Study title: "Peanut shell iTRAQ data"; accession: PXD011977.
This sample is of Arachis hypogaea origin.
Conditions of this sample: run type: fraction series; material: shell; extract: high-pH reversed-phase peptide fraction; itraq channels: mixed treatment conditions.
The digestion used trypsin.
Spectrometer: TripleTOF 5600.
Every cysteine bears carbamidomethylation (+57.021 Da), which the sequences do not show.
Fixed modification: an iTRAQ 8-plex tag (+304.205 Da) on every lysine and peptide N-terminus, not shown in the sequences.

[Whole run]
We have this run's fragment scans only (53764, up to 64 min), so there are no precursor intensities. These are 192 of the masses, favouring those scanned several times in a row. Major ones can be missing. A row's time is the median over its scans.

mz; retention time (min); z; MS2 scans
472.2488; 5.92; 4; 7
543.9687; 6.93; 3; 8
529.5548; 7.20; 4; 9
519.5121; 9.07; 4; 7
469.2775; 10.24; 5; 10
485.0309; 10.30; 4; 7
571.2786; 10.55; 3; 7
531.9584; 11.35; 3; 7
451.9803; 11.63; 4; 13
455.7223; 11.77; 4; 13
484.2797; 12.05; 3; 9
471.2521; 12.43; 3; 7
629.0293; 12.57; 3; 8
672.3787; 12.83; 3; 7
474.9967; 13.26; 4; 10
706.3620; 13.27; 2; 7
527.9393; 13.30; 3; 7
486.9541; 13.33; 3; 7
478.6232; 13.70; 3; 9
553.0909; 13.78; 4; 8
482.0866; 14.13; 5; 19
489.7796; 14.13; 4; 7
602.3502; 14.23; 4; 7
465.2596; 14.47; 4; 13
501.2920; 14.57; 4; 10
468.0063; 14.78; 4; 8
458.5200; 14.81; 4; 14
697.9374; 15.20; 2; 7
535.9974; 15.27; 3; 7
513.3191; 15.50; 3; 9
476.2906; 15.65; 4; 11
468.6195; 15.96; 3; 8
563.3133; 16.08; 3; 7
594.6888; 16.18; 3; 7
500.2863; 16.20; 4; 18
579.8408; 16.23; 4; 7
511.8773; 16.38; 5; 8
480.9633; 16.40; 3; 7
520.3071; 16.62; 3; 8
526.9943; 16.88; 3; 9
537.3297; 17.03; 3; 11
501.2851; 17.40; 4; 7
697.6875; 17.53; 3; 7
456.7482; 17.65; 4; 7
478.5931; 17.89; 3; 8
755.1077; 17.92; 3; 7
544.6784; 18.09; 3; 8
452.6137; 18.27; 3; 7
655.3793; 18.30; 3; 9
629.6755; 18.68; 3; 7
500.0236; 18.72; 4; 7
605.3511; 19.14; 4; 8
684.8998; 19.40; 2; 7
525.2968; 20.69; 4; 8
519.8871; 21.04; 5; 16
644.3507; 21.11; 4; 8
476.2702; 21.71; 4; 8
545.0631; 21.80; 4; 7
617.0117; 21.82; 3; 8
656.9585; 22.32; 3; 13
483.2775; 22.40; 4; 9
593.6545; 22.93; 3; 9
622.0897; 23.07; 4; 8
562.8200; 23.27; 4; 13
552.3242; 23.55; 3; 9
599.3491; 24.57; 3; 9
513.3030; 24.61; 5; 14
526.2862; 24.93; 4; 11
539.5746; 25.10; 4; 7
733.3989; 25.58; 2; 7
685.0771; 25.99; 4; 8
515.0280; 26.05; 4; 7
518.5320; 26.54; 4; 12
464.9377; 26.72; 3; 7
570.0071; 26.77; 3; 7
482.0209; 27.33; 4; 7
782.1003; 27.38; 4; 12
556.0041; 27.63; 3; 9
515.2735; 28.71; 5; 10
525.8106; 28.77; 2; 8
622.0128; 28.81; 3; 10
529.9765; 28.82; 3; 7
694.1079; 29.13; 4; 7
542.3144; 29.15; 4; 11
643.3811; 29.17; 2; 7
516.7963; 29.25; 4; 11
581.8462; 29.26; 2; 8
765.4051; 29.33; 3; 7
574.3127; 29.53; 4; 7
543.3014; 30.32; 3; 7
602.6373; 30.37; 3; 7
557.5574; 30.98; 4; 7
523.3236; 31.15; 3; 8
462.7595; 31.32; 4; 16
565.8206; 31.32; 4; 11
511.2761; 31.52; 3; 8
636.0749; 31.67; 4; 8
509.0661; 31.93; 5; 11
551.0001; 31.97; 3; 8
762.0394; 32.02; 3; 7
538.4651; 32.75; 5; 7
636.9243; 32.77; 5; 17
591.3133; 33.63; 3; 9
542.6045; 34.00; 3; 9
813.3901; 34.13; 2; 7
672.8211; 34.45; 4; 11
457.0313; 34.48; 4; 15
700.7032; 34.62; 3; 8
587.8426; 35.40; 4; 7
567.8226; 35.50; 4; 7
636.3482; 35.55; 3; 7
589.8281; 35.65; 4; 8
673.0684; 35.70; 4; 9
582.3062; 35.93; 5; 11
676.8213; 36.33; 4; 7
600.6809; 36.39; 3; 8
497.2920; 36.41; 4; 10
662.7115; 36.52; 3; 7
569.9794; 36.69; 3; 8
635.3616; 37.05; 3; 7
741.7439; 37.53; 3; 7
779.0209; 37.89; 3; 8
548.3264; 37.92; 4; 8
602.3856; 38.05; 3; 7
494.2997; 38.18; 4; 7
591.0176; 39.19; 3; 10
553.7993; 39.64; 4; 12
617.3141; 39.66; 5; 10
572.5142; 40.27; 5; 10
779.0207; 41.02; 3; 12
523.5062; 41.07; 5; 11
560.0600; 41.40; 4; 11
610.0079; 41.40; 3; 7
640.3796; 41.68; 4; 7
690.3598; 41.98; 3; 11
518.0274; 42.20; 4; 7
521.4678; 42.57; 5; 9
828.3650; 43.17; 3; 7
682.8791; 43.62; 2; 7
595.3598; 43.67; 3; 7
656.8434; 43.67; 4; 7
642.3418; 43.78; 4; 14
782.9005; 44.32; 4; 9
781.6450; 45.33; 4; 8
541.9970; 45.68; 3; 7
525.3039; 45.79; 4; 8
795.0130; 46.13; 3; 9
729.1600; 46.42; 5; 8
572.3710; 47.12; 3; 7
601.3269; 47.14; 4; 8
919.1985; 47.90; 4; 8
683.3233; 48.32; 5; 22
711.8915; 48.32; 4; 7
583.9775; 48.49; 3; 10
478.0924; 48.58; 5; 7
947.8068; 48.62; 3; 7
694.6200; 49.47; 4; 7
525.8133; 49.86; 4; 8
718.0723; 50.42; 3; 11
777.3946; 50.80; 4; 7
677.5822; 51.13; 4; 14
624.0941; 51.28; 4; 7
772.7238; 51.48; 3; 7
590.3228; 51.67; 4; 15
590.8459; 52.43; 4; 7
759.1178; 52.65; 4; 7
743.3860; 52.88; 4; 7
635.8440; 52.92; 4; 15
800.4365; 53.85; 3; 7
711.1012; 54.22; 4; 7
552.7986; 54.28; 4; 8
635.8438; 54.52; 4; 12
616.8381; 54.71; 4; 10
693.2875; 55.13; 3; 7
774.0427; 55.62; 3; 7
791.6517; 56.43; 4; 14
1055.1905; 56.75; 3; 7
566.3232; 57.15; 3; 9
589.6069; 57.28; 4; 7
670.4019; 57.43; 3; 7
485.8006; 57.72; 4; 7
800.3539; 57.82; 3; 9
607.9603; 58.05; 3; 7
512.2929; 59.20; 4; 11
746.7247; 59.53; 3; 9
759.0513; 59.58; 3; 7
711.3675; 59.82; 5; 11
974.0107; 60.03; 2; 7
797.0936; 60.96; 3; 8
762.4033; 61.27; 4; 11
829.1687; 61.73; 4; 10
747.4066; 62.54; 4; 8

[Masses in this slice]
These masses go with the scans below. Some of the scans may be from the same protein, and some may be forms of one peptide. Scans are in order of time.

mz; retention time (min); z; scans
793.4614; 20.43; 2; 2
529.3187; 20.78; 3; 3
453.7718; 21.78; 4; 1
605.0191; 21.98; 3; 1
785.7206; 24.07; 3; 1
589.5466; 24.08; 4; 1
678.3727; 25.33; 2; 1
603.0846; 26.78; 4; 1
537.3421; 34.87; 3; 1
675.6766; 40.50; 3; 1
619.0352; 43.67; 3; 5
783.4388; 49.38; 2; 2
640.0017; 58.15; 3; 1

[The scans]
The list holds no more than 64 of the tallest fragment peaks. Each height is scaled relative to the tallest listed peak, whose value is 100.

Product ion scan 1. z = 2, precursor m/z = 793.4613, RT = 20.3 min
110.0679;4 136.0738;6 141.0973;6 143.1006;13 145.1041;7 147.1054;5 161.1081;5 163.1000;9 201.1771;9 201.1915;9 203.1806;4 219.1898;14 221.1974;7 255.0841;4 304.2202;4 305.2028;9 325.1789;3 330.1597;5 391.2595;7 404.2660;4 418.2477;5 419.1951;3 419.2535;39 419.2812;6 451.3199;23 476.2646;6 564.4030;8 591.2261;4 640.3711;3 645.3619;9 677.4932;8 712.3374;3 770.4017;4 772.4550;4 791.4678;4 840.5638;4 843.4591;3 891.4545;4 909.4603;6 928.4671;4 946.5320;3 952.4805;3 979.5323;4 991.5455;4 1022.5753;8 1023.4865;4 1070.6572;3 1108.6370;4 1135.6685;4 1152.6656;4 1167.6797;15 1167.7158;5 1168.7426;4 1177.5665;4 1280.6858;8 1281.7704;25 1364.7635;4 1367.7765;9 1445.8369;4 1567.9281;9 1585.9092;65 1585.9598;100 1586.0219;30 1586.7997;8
Top hit: NPETYILK
How sure: 99%
From: Lysine--tRNA ligase (Ahy_A01g001534, A0A445ENV4)
Marked peaks: 136.0738: immonium Y; 391.2595: a1; 419.2535: b1; 451.3199: y1; 564.4030: y2; 645.3619: b3; 677.4932: y3; 840.5638: y4; 891.4545: b5-H2O; 909.4603: b5; 1070.6572: y6; 1167.6797: y7

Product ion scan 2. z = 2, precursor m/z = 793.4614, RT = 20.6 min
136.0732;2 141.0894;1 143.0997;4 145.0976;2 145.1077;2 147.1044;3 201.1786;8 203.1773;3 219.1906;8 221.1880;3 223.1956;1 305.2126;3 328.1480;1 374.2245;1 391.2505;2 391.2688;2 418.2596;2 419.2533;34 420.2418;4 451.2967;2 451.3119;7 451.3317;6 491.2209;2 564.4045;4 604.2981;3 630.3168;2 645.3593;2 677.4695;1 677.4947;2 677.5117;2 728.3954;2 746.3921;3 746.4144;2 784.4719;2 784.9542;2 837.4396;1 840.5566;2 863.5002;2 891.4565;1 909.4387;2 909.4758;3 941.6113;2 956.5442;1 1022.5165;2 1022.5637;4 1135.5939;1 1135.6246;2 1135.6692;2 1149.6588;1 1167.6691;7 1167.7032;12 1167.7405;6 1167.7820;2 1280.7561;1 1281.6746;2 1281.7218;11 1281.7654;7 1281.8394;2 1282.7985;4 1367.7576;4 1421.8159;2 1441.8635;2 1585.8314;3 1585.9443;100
Same precursor as scan 1 and at about the same time. Recurring here: that scan's b1, b3, b5, y1, y2, y3, y4 and y7.
Top hit: NPETYILK
How sure: 99%
From: Lysine--tRNA ligase (Ahy_A01g001534, A0A445ENV4)
Marked peaks: 136.0732: immonium Y; 305.2126: cleaved tag; 391.2688: a1; 419.2533: b1; 451.3119: y1; 491.2209: internal-PETY; 564.4045: y2; 645.3593: b3; 677.4947: y3; 728.3954: b4-H2O; 746.3921: b4; 784.4719: precursor-H2O++; 784.9542: precursor-NH3++; 840.5566: y4; 891.4565: b5-H2O; 909.4758: b5; 941.6113: y5; 1022.5637: b6; 1135.6246: b7; 1167.7032: y7; 1585.9443: precursor

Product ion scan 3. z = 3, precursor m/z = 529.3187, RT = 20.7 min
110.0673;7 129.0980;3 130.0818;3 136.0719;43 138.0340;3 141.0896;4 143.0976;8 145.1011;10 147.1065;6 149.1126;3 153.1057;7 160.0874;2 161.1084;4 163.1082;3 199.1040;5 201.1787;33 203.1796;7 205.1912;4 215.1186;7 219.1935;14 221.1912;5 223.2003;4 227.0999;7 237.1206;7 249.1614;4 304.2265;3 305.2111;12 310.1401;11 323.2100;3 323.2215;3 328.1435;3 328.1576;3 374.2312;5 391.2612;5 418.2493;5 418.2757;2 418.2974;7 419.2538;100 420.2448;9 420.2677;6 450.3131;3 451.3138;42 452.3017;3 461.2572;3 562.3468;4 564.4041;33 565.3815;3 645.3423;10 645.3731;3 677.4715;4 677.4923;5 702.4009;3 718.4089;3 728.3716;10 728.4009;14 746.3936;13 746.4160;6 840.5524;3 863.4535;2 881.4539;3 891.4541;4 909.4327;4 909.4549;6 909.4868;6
Same neutral mass as scan 2, at another charge and at about the same time. The peaks in common include that scan's b1, b4, b5, y1, y2, y3 and y4.
Top hit: NPETYILK
How sure: 99%
From: Lysine--tRNA ligase (Ahy_A01g001534, A0A445ENV4)
Marked peaks: 227.0999: internal-PE; 305.2111: cleaved tag; 391.2612: a1; 419.2538: b1; 451.3138: y1; 564.4041: y2; 645.3423: b3; 677.4923: y3; 728.4009: b4-H2O; 746.3936: b4; 840.5524: y4; 891.4541: b5-H2O; 909.4549: b5

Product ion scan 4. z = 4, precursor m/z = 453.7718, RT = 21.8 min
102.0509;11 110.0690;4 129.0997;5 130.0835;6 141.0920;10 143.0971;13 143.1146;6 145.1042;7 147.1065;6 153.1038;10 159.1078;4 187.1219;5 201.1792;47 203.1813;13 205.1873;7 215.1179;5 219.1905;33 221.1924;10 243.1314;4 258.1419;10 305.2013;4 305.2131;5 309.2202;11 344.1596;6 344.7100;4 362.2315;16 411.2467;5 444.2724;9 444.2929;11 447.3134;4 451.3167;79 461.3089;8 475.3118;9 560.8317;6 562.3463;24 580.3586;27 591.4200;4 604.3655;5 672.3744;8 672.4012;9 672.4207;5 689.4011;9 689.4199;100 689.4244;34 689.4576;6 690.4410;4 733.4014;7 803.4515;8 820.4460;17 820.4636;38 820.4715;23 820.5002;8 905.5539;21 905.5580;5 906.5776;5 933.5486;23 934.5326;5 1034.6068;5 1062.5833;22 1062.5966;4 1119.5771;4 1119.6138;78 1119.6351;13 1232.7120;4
Top hit: RIDMIEGLEK
How sure: 99%
From: Lysine--tRNA ligase (Ahy_A01g001534, A0A445ENV4)
Marked peaks: 305.2131: cleaved tag; 451.3167: y1; 461.3089: b1; 562.3463: y2-H2O; 580.3586: y2; 672.3744: b9-H2O++; 672.4012: b3-NH3; 689.4244: b3; 820.4636: b4; 905.5539: a5; 933.5486: b5; 1062.5966: b6; 1119.6138: b7; 1232.7120: b8

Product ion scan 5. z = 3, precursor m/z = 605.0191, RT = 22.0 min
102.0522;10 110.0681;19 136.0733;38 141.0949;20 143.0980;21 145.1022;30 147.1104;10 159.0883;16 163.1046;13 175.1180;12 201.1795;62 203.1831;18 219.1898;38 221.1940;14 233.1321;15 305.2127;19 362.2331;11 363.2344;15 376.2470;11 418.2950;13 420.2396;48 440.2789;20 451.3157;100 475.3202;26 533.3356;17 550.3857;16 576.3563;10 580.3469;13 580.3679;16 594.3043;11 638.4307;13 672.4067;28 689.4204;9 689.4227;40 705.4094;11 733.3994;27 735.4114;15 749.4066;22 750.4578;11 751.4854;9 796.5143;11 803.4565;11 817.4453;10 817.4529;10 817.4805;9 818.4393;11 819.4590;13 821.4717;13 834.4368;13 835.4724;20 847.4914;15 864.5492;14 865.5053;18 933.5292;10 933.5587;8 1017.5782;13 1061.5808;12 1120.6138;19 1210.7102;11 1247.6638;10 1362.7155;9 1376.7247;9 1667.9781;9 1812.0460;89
Top hit: RIDMIEGLEK at M+1
How sure: 85%
Competing matches: something unlisted 15%
From: Lysine--tRNA ligase (Ahy_A01g001534, A0A445ENV4)
Marked peaks: 305.2127: cleaved tag; 451.3157: y1; 580.3679: y2; 672.4067: b3-NH3; 689.4227: b3; 750.4578: y4; 933.5587: b5; 1812.0460: precursor

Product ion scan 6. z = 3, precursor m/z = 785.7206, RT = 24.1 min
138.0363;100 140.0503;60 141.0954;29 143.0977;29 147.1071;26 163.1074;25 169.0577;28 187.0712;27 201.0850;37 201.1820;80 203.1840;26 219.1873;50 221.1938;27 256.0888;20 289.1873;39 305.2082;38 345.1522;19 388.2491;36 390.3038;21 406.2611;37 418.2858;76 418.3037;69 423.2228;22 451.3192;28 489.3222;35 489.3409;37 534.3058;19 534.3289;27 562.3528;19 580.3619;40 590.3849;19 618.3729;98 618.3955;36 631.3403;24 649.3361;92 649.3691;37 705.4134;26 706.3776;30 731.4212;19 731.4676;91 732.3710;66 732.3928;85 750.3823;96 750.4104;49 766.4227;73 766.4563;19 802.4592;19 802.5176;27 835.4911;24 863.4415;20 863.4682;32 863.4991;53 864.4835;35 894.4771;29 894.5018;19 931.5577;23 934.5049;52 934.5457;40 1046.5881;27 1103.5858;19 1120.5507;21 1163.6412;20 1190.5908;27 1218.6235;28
Top hit: LAELAEDGDNEGAGEEK
How sure: 99%
From: Eukaryotic translation initiation factor 3 subunit C (Ahy_B05g078642, A0A444Z7Q6)
Marked peaks: 390.3038: a1; 418.3037: b1; 451.3192: y1; 489.3409: b2; 562.3528: y2-H2O; 580.3619: y2; 590.3849: a3; 618.3729: b3; 731.4676: b4; 766.4227: y4; 894.4771: y6; 931.5577: b6; 1103.5858: b8; 1120.5507: y8-NH3; 1218.6235: b9

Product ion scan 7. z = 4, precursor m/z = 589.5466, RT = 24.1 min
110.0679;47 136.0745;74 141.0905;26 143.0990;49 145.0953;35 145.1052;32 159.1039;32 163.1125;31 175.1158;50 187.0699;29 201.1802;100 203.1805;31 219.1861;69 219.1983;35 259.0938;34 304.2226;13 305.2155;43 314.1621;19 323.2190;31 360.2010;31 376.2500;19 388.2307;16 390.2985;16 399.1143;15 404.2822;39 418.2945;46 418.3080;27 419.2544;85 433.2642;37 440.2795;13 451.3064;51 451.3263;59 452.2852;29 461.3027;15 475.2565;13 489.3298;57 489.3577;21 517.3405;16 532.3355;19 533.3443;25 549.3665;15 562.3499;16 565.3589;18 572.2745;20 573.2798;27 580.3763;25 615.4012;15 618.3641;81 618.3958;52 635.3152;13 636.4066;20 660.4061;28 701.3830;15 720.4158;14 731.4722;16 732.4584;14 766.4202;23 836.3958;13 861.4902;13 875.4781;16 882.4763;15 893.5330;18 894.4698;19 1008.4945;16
Same neutral mass as scan 6, in a different charge state and at about the same time. The peaks in common include scan 6's b1, b2, b3, b4, y1, y4 and y6.
Top hit: LAELAEDGDNEGAGEEK
How sure: 90%
From: Eukaryotic translation initiation factor 3 subunit C (Ahy_B05g078642, A0A444Z7Q6)
Marked peaks: 390.2985: a1; 418.2945: b1; 451.3263: y1; 489.3298: b2; 562.3499: y2-H2O; 618.3641: b3; 731.4722: b4; 766.4202: y4; 894.4698: y6

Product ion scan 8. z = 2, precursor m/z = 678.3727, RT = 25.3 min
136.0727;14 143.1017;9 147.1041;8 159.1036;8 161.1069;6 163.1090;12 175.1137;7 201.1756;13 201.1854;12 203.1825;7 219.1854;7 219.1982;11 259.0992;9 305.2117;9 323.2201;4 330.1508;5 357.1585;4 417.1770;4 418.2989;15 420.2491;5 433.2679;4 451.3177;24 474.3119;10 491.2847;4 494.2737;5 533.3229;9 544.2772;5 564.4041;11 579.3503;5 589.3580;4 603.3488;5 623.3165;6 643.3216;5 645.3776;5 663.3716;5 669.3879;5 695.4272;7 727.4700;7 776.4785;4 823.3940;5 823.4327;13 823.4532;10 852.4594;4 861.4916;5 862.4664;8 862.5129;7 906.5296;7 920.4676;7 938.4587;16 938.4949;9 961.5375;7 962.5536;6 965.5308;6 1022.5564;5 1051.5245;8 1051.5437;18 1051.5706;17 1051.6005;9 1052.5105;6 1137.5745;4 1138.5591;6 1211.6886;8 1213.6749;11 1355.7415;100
Top hit: IDSLEVYGR
How sure: 90%
From: Auxin transport protein BIG (Ahy_Scaffold8g108391, A0A444WN27)
Marked peaks: 305.2117: cleaved tag; 418.2989: b1; 494.2737: y4; 533.3229: b2; 623.3165: y5; 823.4327: y7; 938.4587: y8; 1355.7415: precursor

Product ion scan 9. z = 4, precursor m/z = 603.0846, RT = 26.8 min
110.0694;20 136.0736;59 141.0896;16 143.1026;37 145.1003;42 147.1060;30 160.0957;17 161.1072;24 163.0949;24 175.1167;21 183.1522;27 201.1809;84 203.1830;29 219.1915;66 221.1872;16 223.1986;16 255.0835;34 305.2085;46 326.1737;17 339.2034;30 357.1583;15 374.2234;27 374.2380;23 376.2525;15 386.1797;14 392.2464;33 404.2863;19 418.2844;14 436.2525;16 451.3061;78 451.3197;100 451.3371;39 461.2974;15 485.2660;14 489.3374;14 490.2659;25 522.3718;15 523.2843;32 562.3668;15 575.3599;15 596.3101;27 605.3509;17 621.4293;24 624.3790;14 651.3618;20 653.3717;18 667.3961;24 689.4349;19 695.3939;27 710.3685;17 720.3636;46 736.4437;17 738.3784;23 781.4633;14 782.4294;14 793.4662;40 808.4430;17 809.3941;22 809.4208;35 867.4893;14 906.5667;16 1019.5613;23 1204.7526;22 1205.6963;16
Top hit: SMQSAPIQEQVLGDGLK
How sure: 99%
From: Auxin transport protein BIG (Ahy_Scaffold8g108391, A0A444WN27)
Marked peaks: 339.2034: internal-PIQ; 392.2464: b1; 451.3197: y1; 523.2843: b2; 596.3101: internal-PIQEQ; 621.4293: y3; 720.3636: b4-H2O; 736.4437: y4; 738.3784: b4; 793.4662: y5; 809.4208: b5; 906.5667: y6; 1019.5613: b7

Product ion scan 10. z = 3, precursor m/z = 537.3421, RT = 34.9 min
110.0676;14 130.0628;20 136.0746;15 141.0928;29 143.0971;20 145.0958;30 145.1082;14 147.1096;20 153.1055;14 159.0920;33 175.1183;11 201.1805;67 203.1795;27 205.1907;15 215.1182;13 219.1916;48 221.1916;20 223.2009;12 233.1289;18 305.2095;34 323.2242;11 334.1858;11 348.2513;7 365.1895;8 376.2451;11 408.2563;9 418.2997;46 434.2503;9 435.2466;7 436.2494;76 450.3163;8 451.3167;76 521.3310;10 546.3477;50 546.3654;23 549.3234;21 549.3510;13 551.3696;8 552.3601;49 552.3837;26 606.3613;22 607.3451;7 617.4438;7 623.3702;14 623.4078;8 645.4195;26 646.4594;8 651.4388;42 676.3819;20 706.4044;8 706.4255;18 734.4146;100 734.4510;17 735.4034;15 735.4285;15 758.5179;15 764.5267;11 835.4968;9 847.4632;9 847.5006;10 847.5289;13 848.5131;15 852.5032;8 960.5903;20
Top hit: LQVLSNLSK
How sure: 98%
From: Obg-like ATPase 1 (Ahy_B03g064756, A0A445A0D4)
Marked peaks: 305.2095: cleaved tag; 418.2997: b1; 451.3167: y1; 521.3310: y2-NH3; 546.3477: b2; 645.4195: b3; 651.4388: y3; 758.5179: b4; 835.4968: y5-NH3; 852.5032: y5

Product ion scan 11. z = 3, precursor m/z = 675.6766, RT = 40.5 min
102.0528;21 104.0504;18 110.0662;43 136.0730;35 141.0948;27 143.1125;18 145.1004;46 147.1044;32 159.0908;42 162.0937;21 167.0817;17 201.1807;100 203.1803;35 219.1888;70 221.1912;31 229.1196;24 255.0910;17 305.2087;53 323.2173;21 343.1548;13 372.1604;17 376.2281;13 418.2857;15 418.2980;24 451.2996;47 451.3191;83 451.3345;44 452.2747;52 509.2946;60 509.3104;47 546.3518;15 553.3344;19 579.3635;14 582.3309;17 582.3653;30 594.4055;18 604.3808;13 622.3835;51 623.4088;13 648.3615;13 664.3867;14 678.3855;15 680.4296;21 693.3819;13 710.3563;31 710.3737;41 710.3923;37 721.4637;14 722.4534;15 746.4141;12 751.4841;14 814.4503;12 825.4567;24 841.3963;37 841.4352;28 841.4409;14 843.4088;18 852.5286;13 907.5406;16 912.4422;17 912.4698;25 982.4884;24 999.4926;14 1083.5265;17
Top hit: FEEMASTVDQMK at M+1
How sure: 99%
From: Eukaryotic translation initiation factor 3 subunit C (Ahy_B05g078642, A0A444Z7Q6)
Marked peaks: 104.0504: immonium M; 451.3191: y1; 452.2747: b1; 553.3344: a2; 582.3653: y2; 693.3819: y3-NH3; 710.3737: b3; 825.4567: y4; 841.3963: b4; 912.4422: b5; 999.4926: b6

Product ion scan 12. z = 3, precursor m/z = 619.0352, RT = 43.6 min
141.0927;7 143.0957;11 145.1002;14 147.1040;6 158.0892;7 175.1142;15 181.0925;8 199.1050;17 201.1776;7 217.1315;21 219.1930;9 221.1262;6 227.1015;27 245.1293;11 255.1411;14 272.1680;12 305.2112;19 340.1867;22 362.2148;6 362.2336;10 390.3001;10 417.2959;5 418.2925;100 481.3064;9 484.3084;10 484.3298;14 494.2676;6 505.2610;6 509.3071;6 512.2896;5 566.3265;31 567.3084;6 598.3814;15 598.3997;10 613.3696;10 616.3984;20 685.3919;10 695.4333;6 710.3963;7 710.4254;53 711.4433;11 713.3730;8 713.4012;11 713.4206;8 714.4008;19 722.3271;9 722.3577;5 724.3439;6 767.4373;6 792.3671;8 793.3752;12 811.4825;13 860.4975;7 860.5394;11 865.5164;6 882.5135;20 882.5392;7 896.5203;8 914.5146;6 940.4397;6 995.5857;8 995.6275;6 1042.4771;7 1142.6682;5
Top hit: IPTPFIATPELVPR
How sure: 99%
From: Eukaryotic translation initiation factor 3 subunit C (Ahy_B05g078642, A0A444Z7Q6)
Marked peaks: 255.1411: y2-NH3; 272.1680: y2; 340.1867: internal-PEL; 390.3001: a1; 418.2925: b1; 484.3298: y4; 598.3814: b3-H2O; 613.3696: y5; 616.3984: b3; 695.4333: b4-H2O; 710.3963: y13-H2O++; 710.4254: y6; 811.4825: y7; 860.5394: b5; 882.5135: y8; 995.5857: y9; 1142.6682: y10
Likely interfering peptide: GFGFVTFASEQAMR (3+), giving 505.2610: y4; 509.3071: b2; 566.3265: b3; 713.4012: b4; 792.3671: y7

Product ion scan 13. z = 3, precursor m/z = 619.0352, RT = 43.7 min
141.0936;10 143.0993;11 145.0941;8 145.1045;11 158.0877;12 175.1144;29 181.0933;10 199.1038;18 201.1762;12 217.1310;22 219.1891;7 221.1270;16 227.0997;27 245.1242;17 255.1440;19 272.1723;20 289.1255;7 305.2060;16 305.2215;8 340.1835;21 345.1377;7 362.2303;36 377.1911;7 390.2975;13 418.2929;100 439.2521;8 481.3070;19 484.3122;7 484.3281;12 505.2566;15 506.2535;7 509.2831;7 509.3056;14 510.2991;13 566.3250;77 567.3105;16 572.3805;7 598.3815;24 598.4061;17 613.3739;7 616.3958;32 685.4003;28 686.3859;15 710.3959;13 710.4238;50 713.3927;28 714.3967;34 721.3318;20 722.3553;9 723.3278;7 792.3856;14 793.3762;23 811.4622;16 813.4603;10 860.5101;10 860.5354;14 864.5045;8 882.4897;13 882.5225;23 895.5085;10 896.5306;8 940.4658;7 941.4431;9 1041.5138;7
Same precursor as scan 12 and at about the same time. Shared peaks include scan 12's b1, b3, y2, y4, y5 and y6.
Top hit: IPTPFIATPELVPR
How sure: 99%
From: Eukaryotic translation initiation factor 3 subunit C (Ahy_B05g078642, A0A444Z7Q6)
Marked peaks: 255.1440: y2-NH3; 272.1723: y2; 340.1835: internal-PEL; 390.2975: a1; 418.2929: b1; 439.2521: internal-PELV; 484.3281: y4; 598.3815: b3-H2O; 613.3739: y5; 616.3958: b3; 710.3959: y13-H2O++; 710.4238: y6; 811.4622: y7; 860.5101: b5; 864.5045: y8-H2O; 882.4897: y8
Likely interfering peptide: GFGFVTFASEQAMR (3+), giving 505.2566: y4; 566.3250: b3; 713.3927: b4; 721.3318: y6

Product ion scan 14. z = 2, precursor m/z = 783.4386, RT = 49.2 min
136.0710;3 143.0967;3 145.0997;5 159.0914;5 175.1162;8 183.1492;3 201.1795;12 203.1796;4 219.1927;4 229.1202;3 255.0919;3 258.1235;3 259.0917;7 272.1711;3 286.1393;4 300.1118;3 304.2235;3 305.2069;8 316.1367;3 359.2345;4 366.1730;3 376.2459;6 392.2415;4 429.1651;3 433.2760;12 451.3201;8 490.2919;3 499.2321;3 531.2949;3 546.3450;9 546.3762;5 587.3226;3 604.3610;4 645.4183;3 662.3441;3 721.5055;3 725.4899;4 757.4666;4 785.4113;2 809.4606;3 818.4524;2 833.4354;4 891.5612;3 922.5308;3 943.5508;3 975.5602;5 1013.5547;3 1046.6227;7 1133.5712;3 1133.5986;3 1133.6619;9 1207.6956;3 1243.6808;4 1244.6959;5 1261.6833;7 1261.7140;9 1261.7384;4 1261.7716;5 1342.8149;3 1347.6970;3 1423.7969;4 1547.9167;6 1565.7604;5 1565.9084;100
Top hit: QSAFALLGDLAR
How sure: 90%
From: Importin N-terminal domain-containing protein (Ahy_B09g099703, A0A444XUK2)
Marked peaks: 175.1162: y1; 359.2345: y3; 433.2760: b1; 531.2949: y5; 757.4666: y7; 809.4606: b5; 922.5308: b6; 975.5602: y9; 1046.6227: y10; 1565.9084: precursor

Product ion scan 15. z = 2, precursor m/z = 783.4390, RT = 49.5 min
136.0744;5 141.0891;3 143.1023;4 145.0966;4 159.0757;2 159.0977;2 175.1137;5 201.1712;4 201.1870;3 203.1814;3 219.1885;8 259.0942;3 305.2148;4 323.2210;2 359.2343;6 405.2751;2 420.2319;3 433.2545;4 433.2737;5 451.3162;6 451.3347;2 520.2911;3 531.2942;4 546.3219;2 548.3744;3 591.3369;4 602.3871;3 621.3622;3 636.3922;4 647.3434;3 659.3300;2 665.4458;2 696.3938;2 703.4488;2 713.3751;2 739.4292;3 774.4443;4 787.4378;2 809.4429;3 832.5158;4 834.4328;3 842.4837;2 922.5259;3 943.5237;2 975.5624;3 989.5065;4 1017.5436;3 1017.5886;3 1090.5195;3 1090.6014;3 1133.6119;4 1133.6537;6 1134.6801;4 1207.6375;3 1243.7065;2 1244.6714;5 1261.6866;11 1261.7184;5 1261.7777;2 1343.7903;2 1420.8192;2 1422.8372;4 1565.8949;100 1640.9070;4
Same precursor as scan 14 and at about the same time. The peaks in common include scan 14's b1, b5, b6, y3, y5 and y9.
Top hit: QSAFALLGDLAR
How sure: 90%
From: Importin N-terminal domain-containing protein (Ahy_B09g099703, A0A444XUK2)
Marked peaks: 359.2343: y3; 405.2751: a1; 433.2737: b1; 531.2942: y5; 591.3369: b3; 774.4443: precursor-H2O++; 809.4429: b5; 922.5259: b6; 975.5624: y9; 1017.5886: b7-H2O; 1133.6119: y11; 1565.8949: precursor

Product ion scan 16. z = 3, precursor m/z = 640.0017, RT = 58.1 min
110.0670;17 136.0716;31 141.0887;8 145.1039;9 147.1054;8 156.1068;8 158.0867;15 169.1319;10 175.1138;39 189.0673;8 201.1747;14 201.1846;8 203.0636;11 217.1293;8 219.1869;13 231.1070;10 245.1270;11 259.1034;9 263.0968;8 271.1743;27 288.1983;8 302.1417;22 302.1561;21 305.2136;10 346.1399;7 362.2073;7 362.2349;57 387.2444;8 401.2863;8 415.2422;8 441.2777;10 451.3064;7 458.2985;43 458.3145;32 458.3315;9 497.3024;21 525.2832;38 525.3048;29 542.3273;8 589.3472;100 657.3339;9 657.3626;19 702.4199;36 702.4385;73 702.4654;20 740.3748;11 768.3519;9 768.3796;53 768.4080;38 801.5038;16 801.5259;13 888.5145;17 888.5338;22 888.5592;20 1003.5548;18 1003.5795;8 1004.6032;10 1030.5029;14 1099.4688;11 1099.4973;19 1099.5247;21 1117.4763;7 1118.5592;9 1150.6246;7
Top hit: GYDQFDSVLMGLLR
How sure: 99%
From: Importin N-terminal domain-containing protein (Ahy_B09g099703, A0A444XUK2)
Marked peaks: 189.0673: internal-MG; 271.1743: y2-NH3; 288.1983: y2; 305.2136: cleaved tag; 362.2349: b1; 401.2863: y3; 441.2777: y4-NH3; 458.3145: y4; 497.3024: a2; 525.3048: b2; 589.3472: y5; 702.4385: y6; 768.3796: b4; 801.5038: y7; 888.5338: y8; 1003.5548: y9; 1099.4973: b7-H2O; 1150.6246: y10

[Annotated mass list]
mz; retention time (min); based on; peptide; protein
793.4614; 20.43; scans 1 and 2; NPETYILK; Lysine--tRNA ligase (A0A445ENV4)
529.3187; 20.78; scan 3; NPETYILK; Lysine--tRNA ligase (A0A445ENV4)
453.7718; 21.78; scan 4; RIDMIEGLEK; Lysine--tRNA ligase (A0A445ENV4)
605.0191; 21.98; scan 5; RIDMIEGLEK at M+1; Lysine--tRNA ligase (A0A445ENV4)
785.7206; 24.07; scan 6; LAELAEDGDNEGAGEEK; Eukaryotic translation initiation factor 3 subunit C (A0A444Z7Q6)
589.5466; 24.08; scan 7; LAELAEDGDNEGAGEEK; Eukaryotic translation initiation factor 3 subunit C (A0A444Z7Q6)
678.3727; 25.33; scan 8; IDSLEVYGR; Auxin transport protein BIG (A0A444WN27)
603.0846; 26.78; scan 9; SMQSAPIQEQVLGDGLK; Auxin transport protein BIG (A0A444WN27)
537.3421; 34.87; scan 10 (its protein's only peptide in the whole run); LQVLSNLSK; Obg-like ATPase 1 (A0A445A0D4) (rests on one peptide)
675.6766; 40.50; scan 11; FEEMASTVDQMK at M+1; Eukaryotic translation initiation factor 3 subunit C (A0A444Z7Q6)
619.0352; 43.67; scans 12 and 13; IPTPFIATPELVPR; Eukaryotic translation initiation factor 3 subunit C (A0A444Z7Q6)
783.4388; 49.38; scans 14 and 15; QSAFALLGDLAR; Importin N-terminal domain-containing protein (A0A444XUK2)
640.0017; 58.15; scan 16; GYDQFDSVLMGLLR; Importin N-terminal domain-containing protein (A0A444XUK2)

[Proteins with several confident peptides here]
- Scans 1, 2, 3, 4 and 5: 2 peptides of Lysine--tRNA ligase (Ahy_A01g001534, A0A445ENV4). These scans cover residues 270-277 and 450-459 of its 632 residues.
- Scans 6, 7, 11, 12 and 13: 3 peptides of Eukaryotic translation initiation factor 3 subunit C (Ahy_B05g078642, A0A444Z7Q6). These scans cover residues 65-76, 446-462 and 469-482 of its 931 residues.
- Scans 8 and 9: 2 peptides of Auxin transport protein BIG (Ahy_Scaffold8g108391, A0A444WN27). These scans cover residues 2287-2295 and 2332-2348 of its 5115 residues.
- Scans 14, 15 and 16: 2 peptides of Importin N-terminal domain-containing protein (Ahy_B09g099703, A0A444XUK2). These scans cover residues 524-537 and 766-777 of its 976 residues.